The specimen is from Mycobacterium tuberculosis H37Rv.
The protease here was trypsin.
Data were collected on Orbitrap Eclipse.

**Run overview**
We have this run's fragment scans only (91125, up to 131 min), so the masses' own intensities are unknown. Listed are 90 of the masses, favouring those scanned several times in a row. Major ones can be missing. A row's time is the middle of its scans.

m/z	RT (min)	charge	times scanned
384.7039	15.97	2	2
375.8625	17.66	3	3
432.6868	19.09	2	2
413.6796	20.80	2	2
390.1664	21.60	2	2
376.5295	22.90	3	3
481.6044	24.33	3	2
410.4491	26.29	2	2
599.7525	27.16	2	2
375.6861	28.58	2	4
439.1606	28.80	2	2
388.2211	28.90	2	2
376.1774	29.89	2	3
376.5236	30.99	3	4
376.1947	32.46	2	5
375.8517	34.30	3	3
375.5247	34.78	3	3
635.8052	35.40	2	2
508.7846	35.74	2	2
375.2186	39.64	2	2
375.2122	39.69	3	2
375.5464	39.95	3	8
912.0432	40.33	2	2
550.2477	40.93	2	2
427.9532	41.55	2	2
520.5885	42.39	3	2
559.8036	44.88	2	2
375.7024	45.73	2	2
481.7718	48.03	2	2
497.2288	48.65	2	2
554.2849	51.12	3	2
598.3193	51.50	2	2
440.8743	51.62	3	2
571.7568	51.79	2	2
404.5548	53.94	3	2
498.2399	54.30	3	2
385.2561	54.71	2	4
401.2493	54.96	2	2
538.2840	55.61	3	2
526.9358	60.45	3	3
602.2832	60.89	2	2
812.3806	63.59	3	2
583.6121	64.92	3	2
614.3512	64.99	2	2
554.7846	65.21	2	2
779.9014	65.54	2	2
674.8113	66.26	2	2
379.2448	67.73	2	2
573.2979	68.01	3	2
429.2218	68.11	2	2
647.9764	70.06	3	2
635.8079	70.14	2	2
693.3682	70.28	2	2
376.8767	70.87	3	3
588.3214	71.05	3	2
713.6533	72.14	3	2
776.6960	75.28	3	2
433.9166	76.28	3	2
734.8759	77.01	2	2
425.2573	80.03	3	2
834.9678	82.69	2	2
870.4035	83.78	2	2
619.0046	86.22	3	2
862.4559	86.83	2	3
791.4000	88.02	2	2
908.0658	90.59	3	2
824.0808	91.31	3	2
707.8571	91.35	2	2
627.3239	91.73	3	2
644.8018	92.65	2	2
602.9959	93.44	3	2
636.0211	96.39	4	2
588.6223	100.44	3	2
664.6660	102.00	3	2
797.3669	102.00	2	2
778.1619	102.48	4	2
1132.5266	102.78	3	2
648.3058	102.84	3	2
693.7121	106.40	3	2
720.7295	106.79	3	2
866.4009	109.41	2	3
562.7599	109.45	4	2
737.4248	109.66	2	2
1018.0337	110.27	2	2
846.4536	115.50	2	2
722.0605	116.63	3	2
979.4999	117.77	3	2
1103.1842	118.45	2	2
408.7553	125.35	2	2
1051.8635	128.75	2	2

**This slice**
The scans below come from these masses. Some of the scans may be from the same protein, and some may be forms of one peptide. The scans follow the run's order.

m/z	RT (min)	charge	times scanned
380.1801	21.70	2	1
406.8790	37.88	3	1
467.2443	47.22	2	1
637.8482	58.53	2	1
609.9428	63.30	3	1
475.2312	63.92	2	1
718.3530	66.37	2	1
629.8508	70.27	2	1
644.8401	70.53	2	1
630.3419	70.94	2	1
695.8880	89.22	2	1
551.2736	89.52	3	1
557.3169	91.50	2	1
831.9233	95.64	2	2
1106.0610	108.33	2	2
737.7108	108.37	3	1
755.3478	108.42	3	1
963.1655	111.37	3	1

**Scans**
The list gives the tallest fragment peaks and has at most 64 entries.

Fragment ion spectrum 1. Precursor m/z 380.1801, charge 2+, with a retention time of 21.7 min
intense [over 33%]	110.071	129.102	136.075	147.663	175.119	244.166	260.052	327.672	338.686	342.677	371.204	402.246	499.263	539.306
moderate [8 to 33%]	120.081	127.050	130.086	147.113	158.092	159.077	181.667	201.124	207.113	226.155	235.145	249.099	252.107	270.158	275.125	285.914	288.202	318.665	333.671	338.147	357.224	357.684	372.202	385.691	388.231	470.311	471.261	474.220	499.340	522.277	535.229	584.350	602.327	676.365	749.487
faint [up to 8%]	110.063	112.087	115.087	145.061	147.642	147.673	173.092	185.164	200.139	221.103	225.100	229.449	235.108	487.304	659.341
Peptide matches: {"GDIDDPK": 0.90}
From: Uncharacterized protein Rv1480 (Rv1480, P9WLX5)
Peak labels: y1-H2O at 129.102; y1-NH3 at 130.086; a2 at 145.061; y1 at 147.113; y2-H2O at 226.155; y2 at 244.166; y4 at 474.220

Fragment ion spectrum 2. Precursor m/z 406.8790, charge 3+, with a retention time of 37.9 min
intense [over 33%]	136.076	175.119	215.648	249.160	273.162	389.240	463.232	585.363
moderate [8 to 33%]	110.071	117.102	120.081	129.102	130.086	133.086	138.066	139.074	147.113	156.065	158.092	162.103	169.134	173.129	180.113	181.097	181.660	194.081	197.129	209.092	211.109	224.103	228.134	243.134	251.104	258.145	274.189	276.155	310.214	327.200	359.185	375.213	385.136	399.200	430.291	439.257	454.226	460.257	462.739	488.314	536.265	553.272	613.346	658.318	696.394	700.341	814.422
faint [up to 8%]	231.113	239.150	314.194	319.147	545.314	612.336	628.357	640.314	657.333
Peptide matches: {"LYQPGDDVRR": 0.99}
From: Uncharacterized protein Rv1480 (Rv1480, P9WLX5)
Peak labels: imm Y at 136.076; y1-NH3 at 158.092; y1 at 175.119; y3^2+ at 215.648; a2 at 249.160; y4^2+ at 273.162; y2-NH3 at 314.194; y6^2+ at 359.185; PGDD internal at 385.136; y7-NH3^2+ at 399.200; y3 at 430.291; y8-H2O^2+ at 462.739; y8-NH3^2+ at 463.232; y4 at 545.314; y9^2+ at 553.272; y6-NH3 at 700.341; y7 at 814.422

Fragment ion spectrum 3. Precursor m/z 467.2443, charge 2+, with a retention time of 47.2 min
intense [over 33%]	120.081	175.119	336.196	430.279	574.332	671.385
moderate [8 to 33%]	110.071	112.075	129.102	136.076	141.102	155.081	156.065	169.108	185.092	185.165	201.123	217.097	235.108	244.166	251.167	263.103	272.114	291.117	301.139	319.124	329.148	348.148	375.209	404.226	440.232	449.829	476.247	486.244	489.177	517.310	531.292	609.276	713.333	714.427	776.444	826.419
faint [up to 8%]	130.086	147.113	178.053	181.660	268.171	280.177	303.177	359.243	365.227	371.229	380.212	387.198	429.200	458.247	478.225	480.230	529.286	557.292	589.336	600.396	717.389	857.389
Peptide matches: {"FDPGLTQR": 0.99}
From: Phospholipid/glycerol acyltransferase domain-containing protein (Rv1428c, O06830)
Peak labels: imm F at 120.081; PG internal at 155.081; y1 at 175.119; a2 at 235.108; b2 at 263.103; y2 at 303.177; y6^2+ at 336.196; y3-NH3 at 387.198; y3 at 404.226; y4 at 517.310; y5 at 574.332; y6 at 671.385

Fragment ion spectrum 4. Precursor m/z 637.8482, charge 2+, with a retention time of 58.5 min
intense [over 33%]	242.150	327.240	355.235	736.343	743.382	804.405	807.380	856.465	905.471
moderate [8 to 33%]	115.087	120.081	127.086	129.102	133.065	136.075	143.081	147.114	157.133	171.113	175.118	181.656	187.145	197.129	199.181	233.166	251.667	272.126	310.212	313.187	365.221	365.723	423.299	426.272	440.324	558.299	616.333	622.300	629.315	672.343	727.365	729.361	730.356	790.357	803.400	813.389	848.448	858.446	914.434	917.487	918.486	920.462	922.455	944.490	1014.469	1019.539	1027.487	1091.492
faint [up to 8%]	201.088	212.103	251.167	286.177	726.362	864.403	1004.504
Peptide matches: {"LGALIANGAAM(+15.99)TR": 0.99}
From: Uncharacterized protein Rv1480 (Rv1480, P9WLX5)
Peak labels: b2 at 171.113; y1 at 175.118; b3 at 242.150; a4 at 327.240; b4 at 355.235; y6-CH4SO at 558.299; y6 at 622.300; y7-CH4SO at 672.343; y7 at 736.343; y8-CH4SO at 743.382; y8-NH3 at 790.357; y8 at 807.380; y9-CH4SO at 856.465; y9 at 920.462

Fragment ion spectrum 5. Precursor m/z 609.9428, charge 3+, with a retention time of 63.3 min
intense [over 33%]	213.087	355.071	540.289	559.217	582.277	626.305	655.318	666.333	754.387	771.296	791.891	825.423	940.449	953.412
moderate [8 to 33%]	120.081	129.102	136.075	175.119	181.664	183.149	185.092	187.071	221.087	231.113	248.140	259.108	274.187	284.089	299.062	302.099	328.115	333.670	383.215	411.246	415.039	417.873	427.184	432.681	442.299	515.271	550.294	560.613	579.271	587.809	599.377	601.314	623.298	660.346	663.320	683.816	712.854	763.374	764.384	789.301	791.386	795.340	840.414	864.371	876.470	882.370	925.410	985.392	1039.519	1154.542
Peptide matches: {"QFGEDPDVDAVDEHVR": 0.99}
From: Phospholipid/glycerol acyltransferase domain-containing protein (Rv1428c, O06830)
Peak labels: imm F at 120.081; y1 at 175.119; DP-CO internal at 185.092; GE internal at 187.071; DP internal at 213.087; a2 at 248.140; b2-NH3 at 259.108; y2 at 274.187; GED-H2O internal at 284.089; GED internal at 302.099; DPD internal at 328.115; y3 at 411.246; DPDV internal at 427.184; y4 at 540.289; b5-H2O at 559.217; y11^2+ at 626.305; y5 at 655.318; y12^2+ at 683.816; y6 at 754.387; b7-H2O at 771.296; b7 at 789.301; y7 at 825.423; y8 at 940.449; b9-H2O at 985.392; y9 at 1039.519; y10 at 1154.542
Looks chimeric with: RFDGFGDSAPIPADHAR (3+, m/z 610.30): y3 at 383.215; b5 at 623.298; y6 at 666.333; b7 at 795.340; y8 at 876.470; b8 at 882.370; b9 at 953.412

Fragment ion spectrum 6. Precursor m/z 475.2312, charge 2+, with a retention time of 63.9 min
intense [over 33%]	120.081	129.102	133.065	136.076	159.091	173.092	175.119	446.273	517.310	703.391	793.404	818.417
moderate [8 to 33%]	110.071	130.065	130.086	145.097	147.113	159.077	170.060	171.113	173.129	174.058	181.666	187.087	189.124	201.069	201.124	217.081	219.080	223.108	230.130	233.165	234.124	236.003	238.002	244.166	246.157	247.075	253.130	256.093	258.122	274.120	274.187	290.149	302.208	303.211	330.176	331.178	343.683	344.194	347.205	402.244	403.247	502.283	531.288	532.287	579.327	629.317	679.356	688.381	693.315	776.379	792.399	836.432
Peptide matches: {"MDWAVTAR": 0.99}
From: Uncharacterized protein Rv1480 (Rv1480, P9WLX5)
Peak labels: imm W at 159.091; y1 at 175.119; a2 at 219.080; y2 at 246.157; b2 at 247.075; y3-NH3 at 330.176; y6-NH3^2+ at 343.683; y3 at 347.205; y4 at 446.273; y5 at 517.310; y6 at 703.391; y7 at 818.417

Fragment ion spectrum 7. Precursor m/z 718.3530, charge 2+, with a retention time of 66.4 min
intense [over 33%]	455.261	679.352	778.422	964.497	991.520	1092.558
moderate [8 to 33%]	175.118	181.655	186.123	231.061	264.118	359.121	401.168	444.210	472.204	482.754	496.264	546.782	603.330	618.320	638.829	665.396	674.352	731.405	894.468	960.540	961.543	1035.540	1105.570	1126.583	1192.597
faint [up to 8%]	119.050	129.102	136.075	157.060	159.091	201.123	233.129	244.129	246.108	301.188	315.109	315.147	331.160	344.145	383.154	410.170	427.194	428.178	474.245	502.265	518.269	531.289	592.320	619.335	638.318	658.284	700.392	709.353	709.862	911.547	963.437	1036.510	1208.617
Peptide matches: {"DDIGAWVSHPGGPK": 0.99}
From: Methyl-branched alkylpyrone synthesis polyketide synthase-like Pks11 (pks11, P9WPF3)
Peak labels: y1-H2O at 129.102; imm W at 159.091; b2 at 231.061; y3 at 301.188; GAW internal at 315.147; b3 at 344.145; b4-H2O at 383.154; b4 at 401.168; a5 at 444.210; y5 at 455.261; b5 at 472.204; y9-NH3^2+ at 474.245; y9^2+ at 482.754; y10^2+ at 518.269; y11^2+ at 546.782; y6 at 592.320; y12^2+ at 603.330; b6 at 658.284; y7 at 679.352; p-H2O^2+ at 709.353; y8 at 778.422; b9-H2O at 963.437; y9 at 964.497; y10 at 1035.540; y11 at 1092.558
Looks chimeric with: SGVSNPYLSQVER (2+, m/z 718.36): y1 at 175.118; b3 at 244.129; b4 at 331.160; y4 at 531.289; y5 at 618.320; y6 at 731.405; y7 at 894.468; y8 at 991.520; y9 at 1105.570; y10 at 1192.597

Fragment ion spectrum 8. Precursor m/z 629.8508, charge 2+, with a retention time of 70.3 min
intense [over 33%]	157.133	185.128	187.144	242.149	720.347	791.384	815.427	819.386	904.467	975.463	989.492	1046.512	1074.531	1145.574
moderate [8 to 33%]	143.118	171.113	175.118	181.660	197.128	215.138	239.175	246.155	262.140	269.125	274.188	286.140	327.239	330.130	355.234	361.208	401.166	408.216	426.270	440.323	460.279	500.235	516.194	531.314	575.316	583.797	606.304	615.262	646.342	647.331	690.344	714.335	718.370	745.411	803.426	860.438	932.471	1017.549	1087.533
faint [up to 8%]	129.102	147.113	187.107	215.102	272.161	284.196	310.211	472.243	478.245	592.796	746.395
Relative to scan 4, the neutral mass is about 15.99 Da lighter. Recurring here: that scan's b2, b3, b4 and y1. Moved by the same mass: scan 4's y6 to 606.304, y7 to 720.347, y8 to 791.384, y9 to 904.467.
Peptide matches: {"LGALIANGAAMTR": 0.99}
From: Uncharacterized protein Rv1480 (Rv1480, P9WLX5)
Peak labels: a2 at 143.118; b2 at 171.113; y1 at 175.118; b3 at 242.149; a4 at 327.239; b4 at 355.234; y4 at 478.245; y6 at 606.304; y7 at 720.347; y8 at 791.384; y9 at 904.467; y10 at 1017.549
Looks chimeric with: GDVGEDISALER (2+, m/z 630.81): y5 at 575.316; y7 at 803.426; y8 at 932.471; y9 at 989.492

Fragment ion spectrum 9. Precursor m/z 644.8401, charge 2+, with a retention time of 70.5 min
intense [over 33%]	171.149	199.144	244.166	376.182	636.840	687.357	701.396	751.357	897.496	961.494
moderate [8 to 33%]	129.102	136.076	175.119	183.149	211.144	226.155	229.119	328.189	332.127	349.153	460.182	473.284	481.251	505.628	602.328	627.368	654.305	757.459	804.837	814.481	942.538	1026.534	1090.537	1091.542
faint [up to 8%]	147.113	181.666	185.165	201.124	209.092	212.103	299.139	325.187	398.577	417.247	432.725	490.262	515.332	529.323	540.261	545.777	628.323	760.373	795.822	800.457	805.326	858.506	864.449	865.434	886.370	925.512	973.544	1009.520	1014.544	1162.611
Peptide matches: {"VVEPLPNAM(+15.99)FR": 0.99}
From: Translation initiation factor IF-1 (infA, P9WKK3)
Peak labels: a2 at 171.149; y1 at 175.119; b2 at 199.144; LPN internal at 325.187; b3 at 328.189; y6^2+ at 376.182; y7^2+ at 432.725; y8^2+ at 481.251; y4 at 540.261; y9^2+ at 545.777; y5 at 654.305; y6-CH4SO at 687.357; y6 at 751.357; y7 at 864.449; y8-CH4SO at 897.496; y8 at 961.494; y9-CH4SO at 1026.534; y9 at 1090.537; y9 iso1 at 1091.542

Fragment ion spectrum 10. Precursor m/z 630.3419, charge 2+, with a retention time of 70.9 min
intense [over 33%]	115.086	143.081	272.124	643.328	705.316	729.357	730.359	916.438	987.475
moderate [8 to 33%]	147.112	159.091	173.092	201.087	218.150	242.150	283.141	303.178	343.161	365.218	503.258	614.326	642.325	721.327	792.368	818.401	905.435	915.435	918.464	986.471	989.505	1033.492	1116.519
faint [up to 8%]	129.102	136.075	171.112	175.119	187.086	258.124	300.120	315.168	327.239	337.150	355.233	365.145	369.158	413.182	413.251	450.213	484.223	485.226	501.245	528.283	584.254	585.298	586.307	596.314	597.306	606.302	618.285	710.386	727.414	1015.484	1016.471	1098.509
Against scan 8, the neutral mass is about 0.98 Da heavier. Recurring here: scan 8's b2, b3, b4, y1 and y6. Moved by the same mass: scan 8's y7 to 721.327, y8 to 792.368.
Peptide matches: {"LGALIAN(+0.98)GAAMTR": 0.85}
From: Uncharacterized protein Rv1480 (Rv1480, P9WLX5)
Peak labels: b2 at 171.112; y1 at 175.119; b3 at 242.150; a4 at 327.239; b4 at 355.233; y6 at 606.302; y7 at 721.327; y8 at 792.368

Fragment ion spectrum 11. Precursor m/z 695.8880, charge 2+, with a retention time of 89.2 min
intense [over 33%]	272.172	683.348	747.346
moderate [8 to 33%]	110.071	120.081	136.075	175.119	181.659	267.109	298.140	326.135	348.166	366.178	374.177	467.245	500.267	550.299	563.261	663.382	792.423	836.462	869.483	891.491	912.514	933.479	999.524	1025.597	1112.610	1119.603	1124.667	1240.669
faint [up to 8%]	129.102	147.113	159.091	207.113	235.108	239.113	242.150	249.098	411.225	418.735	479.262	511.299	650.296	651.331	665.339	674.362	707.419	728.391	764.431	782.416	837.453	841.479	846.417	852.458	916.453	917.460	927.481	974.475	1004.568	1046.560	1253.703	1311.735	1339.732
Peptide matches: {"HEVLAIEVLDPR": 0.99}
From: Uncharacterized protein Rv1480 (Rv1480, P9WLX5)
Peak labels: imm H at 110.071; y1 at 175.119; a2 at 239.113; b2-H2O at 249.098; b2 at 267.109; y2 at 272.172; b3-H2O at 348.166; b3 at 366.178; b4 at 479.262; b5 at 550.299; b6 at 663.382; y6 at 728.391; a7 at 764.431; b7 at 792.423; y7 at 841.479; b8 at 891.491; y8 at 912.514; b9 at 1004.568; y9 at 1025.597; b10 at 1119.603; y10 at 1124.667; y11 at 1253.703

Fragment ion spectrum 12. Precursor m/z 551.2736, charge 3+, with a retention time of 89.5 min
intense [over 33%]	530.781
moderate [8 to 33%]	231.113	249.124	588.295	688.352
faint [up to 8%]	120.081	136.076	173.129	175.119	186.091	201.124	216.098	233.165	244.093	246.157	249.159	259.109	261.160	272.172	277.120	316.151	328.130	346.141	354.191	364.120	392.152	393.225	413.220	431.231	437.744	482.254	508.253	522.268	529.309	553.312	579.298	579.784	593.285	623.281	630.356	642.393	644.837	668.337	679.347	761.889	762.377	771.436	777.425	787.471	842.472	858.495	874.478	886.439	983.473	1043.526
Peptide matches: {"EFSIDPALRDDFAR": 0.99}
From: Uncharacterized protein Rv1480 (Rv1480, P9WLX5)
Peak labels: imm F at 120.081; SI-CO internal at 173.129; y1 at 175.119; SI internal at 201.124; y2 at 246.157; a2 at 249.124; b2-H2O at 259.109; b2 at 277.120; SID internal at 316.151; b3-H2O at 346.141; y3 at 393.225; y8^2+ at 482.254; y4 at 508.253; y9-NH3^2+ at 522.268; y9^2+ at 530.781; PALRD internal at 553.312; y10-NH3^2+ at 579.784; y10^2+ at 588.295; y5 at 623.281; y11^2+ at 644.837; PALRDD internal at 668.337; y12-H2O^2+ at 679.347; y12^2+ at 688.352; y13^2+ at 761.889; y9-NH3 at 1043.526
Looks chimeric with: FLAELGSLPR (2+, m/z 551.82): b2 at 261.160; y2 at 272.172; y5 at 529.309; y6 at 642.393; y7 at 771.436; y8 at 842.472

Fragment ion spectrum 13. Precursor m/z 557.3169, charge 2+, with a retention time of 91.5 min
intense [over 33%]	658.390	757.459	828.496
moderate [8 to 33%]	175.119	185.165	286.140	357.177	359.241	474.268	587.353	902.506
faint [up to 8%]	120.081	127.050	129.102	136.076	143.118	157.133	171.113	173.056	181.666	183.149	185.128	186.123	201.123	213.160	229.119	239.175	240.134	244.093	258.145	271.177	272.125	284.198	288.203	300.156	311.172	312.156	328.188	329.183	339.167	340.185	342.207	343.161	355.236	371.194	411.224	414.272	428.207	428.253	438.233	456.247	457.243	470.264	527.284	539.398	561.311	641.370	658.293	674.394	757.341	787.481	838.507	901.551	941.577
Peptide matches: {"GDLAVAIDALR": 0.99}
From: Uncharacterized protein Rv1480 (Rv1480, P9WLX5)
Peak labels: AV-CO internal at 143.118; LA-CO internal at 157.133; AV internal at 171.113; b2 at 173.056; y1 at 175.119; LA internal at 185.128; DL-CO internal at 201.123; DL internal at 229.119; a3 at 258.145; y2-NH3 at 271.177; LAV internal at 284.198; b3 at 286.140; y2 at 288.203; DLA internal at 300.156; a4 at 329.183; b4-H2O at 339.167; LAVA internal at 355.236; b4 at 357.177; y3 at 359.241; AIDA internal at 371.194; a5 at 428.253; b5-H2O at 438.233; b5 at 456.247; y4-NH3 at 457.243; y4 at 474.268; b6 at 527.284; y5 at 587.353; y6 at 658.390; y7 at 757.459; y8 at 828.496; y9 at 941.577
Looks chimeric with: VIDLIM(+15.99)PIGK (2+, m/z 557.83): b2 at 213.160; b3 at 328.188; y4 at 414.272; y5 at 561.311; y6 at 674.394; y7 at 787.481; y8 at 902.506

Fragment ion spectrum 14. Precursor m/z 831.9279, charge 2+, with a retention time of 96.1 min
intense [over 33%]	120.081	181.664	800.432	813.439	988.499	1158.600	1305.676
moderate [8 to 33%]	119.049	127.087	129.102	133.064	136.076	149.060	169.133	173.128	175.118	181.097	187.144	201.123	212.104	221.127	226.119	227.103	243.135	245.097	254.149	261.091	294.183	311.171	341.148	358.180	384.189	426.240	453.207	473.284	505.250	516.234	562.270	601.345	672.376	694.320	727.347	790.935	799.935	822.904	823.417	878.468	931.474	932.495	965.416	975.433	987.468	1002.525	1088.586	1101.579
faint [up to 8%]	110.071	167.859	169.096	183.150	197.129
Peptide matches: {"M(+15.99)PLFGLGC(+57.02)VAGAAGVAR": 0.99}
From: Methyl-branched alkylpyrone synthesis polyketide synthase-like Pks11 (pks11, P9WPF3)
Peak labels: imm F at 120.081; y1 at 175.118; b2-CH4SO at 181.097; b2 at 245.097; b3-CH4SO at 294.183; b3 at 358.180; y5 at 473.284; b4 at 505.250; b5 at 562.270; y7 at 601.345; y8 at 672.376; p-NH3^2+ at 823.417; y10 at 931.474; y11 at 988.499; y12 at 1101.579; y13 at 1158.600; y14 at 1305.676

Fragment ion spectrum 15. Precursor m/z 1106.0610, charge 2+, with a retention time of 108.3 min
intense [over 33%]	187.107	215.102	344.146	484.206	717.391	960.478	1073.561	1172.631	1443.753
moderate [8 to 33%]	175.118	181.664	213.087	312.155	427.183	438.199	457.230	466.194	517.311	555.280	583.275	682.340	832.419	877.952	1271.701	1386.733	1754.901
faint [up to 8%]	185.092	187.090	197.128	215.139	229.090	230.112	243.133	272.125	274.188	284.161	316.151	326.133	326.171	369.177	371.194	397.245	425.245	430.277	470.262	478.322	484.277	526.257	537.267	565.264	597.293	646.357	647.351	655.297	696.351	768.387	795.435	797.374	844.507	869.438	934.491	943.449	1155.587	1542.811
Peptide matches: {"DVELPDVGDVVLQDAESGVVR": 0.99}
From: Uncharacterized protein Rv1480 (Rv1480, P9WLX5)
Peak labels: y1 at 175.118; PD-CO internal at 185.092; a2 at 187.107; PD internal at 213.087; b2 at 215.102; EL-CO internal at 215.139; EL internal at 243.133; DVG internal at 272.125; y2 at 274.188; PDV internal at 312.155; a3 at 316.151; b3-H2O at 326.133; LPD internal at 326.171; b3 at 344.146; PDVG internal at 369.177; VGDV internal at 371.194; y4 at 430.277; b4 at 457.230; PDVGD internal at 484.206; y5 at 517.311; PDVGDV internal at 583.275; y6 at 646.357; y7 at 717.391; b7 at 768.387; y8 at 832.419; y17-NH3^2+ at 869.438; y17^2+ at 877.952; y18^2+ at 934.491; y9-NH3 at 943.449; y9 at 960.478; y10 at 1073.561; y11 at 1172.631; y12 at 1271.701; y13 at 1386.733; y14 at 1443.753; y15 at 1542.811; y17 at 1754.901

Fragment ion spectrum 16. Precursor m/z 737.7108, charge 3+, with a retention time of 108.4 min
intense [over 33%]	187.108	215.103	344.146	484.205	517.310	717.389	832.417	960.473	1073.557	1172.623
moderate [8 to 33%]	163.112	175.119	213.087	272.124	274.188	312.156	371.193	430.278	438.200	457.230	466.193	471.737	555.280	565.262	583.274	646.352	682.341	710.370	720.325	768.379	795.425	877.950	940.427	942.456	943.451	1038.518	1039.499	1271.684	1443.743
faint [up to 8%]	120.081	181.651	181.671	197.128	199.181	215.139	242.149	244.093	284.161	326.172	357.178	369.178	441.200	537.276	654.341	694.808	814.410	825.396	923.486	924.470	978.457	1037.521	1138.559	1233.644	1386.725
The same neutral mass as scan 15, in a different charge state and at about the same time. Recurring here: that scan's y7, y8, y9, y10, y11, y13, y14 and y17^2+.
Peptide matches: {"DVELPDVGDVVLQDAESGVVR": 0.99}
From: Uncharacterized protein Rv1480 (Rv1480, P9WLX5)
Peak labels: y1 at 175.119; a2 at 187.108; PD internal at 213.087; b2 at 215.103; LQ internal at 242.149; QD internal at 244.093; DVG internal at 272.124; y2 at 274.188; PDV internal at 312.156; LPD internal at 326.172; b3 at 344.146; LQD internal at 357.178; PDVG internal at 369.178; VGDV internal at 371.193; y4 at 430.278; b4 at 457.230; y9-H2O^2+ at 471.737; PDVGD internal at 484.205; y5 at 517.310; PDVGDV internal at 583.274; y6 at 646.352; y7 at 717.389; b7 at 768.379; y8-H2O at 814.410; b8 at 825.396; y8 at 832.417; y17^2+ at 877.950; b9 at 940.427; y9-H2O at 942.456; y9-NH3 at 943.451; y9 at 960.473; b10 at 1039.499; y10 at 1073.557; b11 at 1138.559; y11 at 1172.623; b12-H2O at 1233.644; y13 at 1386.725; y14 at 1443.743

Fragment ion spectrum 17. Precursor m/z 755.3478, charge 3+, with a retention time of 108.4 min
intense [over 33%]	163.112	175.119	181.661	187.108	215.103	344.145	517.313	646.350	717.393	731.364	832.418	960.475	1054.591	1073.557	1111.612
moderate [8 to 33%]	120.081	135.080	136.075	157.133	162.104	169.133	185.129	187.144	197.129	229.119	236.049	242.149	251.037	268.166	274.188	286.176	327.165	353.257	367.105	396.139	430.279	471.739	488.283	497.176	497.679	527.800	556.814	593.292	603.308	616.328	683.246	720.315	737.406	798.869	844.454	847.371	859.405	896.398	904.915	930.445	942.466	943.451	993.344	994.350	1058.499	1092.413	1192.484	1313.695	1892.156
Against scan 16, this peptide measures about 52.91 Da heavier. Shared peaks include that scan's y2, y4, y5, y6, y7, y8, y9 and y10. Moved by the same mass: that scan's b9 to 993.344, b10 to 1092.413.
Peptide matches: {"DVELPDVGDVVLQDAESGVVR with an iron(III) ion in place of three protons (+52.911 Da) (unlocalised)": 0.90}
From: Uncharacterized protein Rv1480 (Rv1480, P9WLX5)
Peak labels: y1 at 175.119; a2 at 187.108; b2 at 215.103; VE internal at 229.119; LQ internal at 242.149; y2 at 274.188; b3 at 344.145; y4 at 430.279; y9-H2O^2+ at 471.739; y5 at 517.313; y6 at 646.350; y7 at 717.393; y13^2+ at 720.315; y8 at 832.418; y16-NH3^2+ at 847.371; y9-H2O at 942.466; y9-NH3 at 943.451; y9 at 960.475; b9 at 993.344; b9 iso1 at 994.350; y10 at 1073.557; b10 at 1092.413

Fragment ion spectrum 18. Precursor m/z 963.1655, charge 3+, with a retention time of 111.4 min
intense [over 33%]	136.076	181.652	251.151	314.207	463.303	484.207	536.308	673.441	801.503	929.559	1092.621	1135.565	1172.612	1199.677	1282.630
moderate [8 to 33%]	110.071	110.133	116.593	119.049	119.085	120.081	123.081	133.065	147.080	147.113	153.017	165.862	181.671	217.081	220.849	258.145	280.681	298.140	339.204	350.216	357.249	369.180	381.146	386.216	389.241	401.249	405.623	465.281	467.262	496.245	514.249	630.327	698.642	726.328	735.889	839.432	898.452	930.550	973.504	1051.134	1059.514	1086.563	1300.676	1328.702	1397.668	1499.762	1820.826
Peptide matches: {"HLVLPLQQYPSLTDFGDANEIFIEK": 0.99}
From: Methyl-branched alkylpyrone synthesis polyketide synthase-like Pks11 (pks11, P9WPF3)
Peak labels: imm H at 110.071; imm F at 120.081; imm Y at 136.076; y1 at 147.113; TD internal at 217.081; b2 at 251.151; y2-H2O at 258.145; b5^2+ at 280.681; PLQ internal at 339.204; b3 at 350.216; y3 at 389.241; b7^2+ at 401.249; b4 at 463.303; b8^2+ at 465.281; PLQQ internal at 467.262; PSLTD internal at 514.249; y4 at 536.308; PLQQY internal at 630.327; b6 at 673.441; b7 at 801.503; y16^2+ at 898.452; b8 at 929.559; b9 at 1092.621; y10 at 1135.565; y11 at 1282.630; y12 at 1397.668

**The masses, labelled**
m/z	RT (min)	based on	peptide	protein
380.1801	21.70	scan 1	GDIDDPK	Rv1480
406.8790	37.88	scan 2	LYQPGDDVRR	Rv1480
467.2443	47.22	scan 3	FDPGLTQR	Phospholipid/glycerol acyltransferase domain-containing protein (O06830)
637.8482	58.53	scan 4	LGALIANGAAM(+15.99)TR	Rv1480
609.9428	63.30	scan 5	QFGEDPDVDAVDEHVR	Phospholipid/glycerol acyltransferase domain-containing protein (O06830)
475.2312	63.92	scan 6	MDWAVTAR	Rv1480
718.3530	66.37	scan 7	DDIGAWVSHPGGPK	pks11
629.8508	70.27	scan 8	LGALIANGAAMTR	Rv1480
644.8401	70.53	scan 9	VVEPLPNAM(+15.99)FR	infA
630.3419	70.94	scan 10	LGALIAN(+0.98)GAAMTR	Rv1480
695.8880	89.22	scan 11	HEVLAIEVLDPR	Rv1480
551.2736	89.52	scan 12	EFSIDPALRDDFAR	Rv1480
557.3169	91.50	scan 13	GDLAVAIDALR	Rv1480
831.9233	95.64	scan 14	M(+15.99)PLFGLGC(+57.02)VAGAAGVAR	pks11
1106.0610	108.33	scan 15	DVELPDVGDVVLQDAESGVVR	Rv1480
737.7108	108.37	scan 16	DVELPDVGDVVLQDAESGVVR	Rv1480
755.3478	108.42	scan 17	DVELPDVGDVVLQDAESGVVR with an iron(III) ion in place of three protons (+52.911 Da); the site is not settled	Rv1480
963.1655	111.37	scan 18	HLVLPLQQYPSLTDFGDANEIFIEK	pks11

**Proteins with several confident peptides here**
- Scans 1, 2, 4, 6, 8, 10, 11, 12, 13, 15, 16 and 17: 8 peptides of Uncharacterized protein Rv1480 (Rv1480, P9WLX5). These scans cover residues 18-24, 64-81, 139-151, 180-190 and 222-268 of its 317 residues.
- Scans 3 and 5: 2 peptides of Phospholipid/glycerol acyltransferase domain-containing protein (Rv1428c, O06830). These scans cover residues 21-28 and 240-255 of its 275 residues.
- Scans 7, 14 and 18: 3 peptides of Methyl-branched alkylpyrone synthesis polyketide synthase-like Pks11 (pks11, P9WPF3). These scans cover residues 51-75, 131-147 and 269-282 of its 353 residues.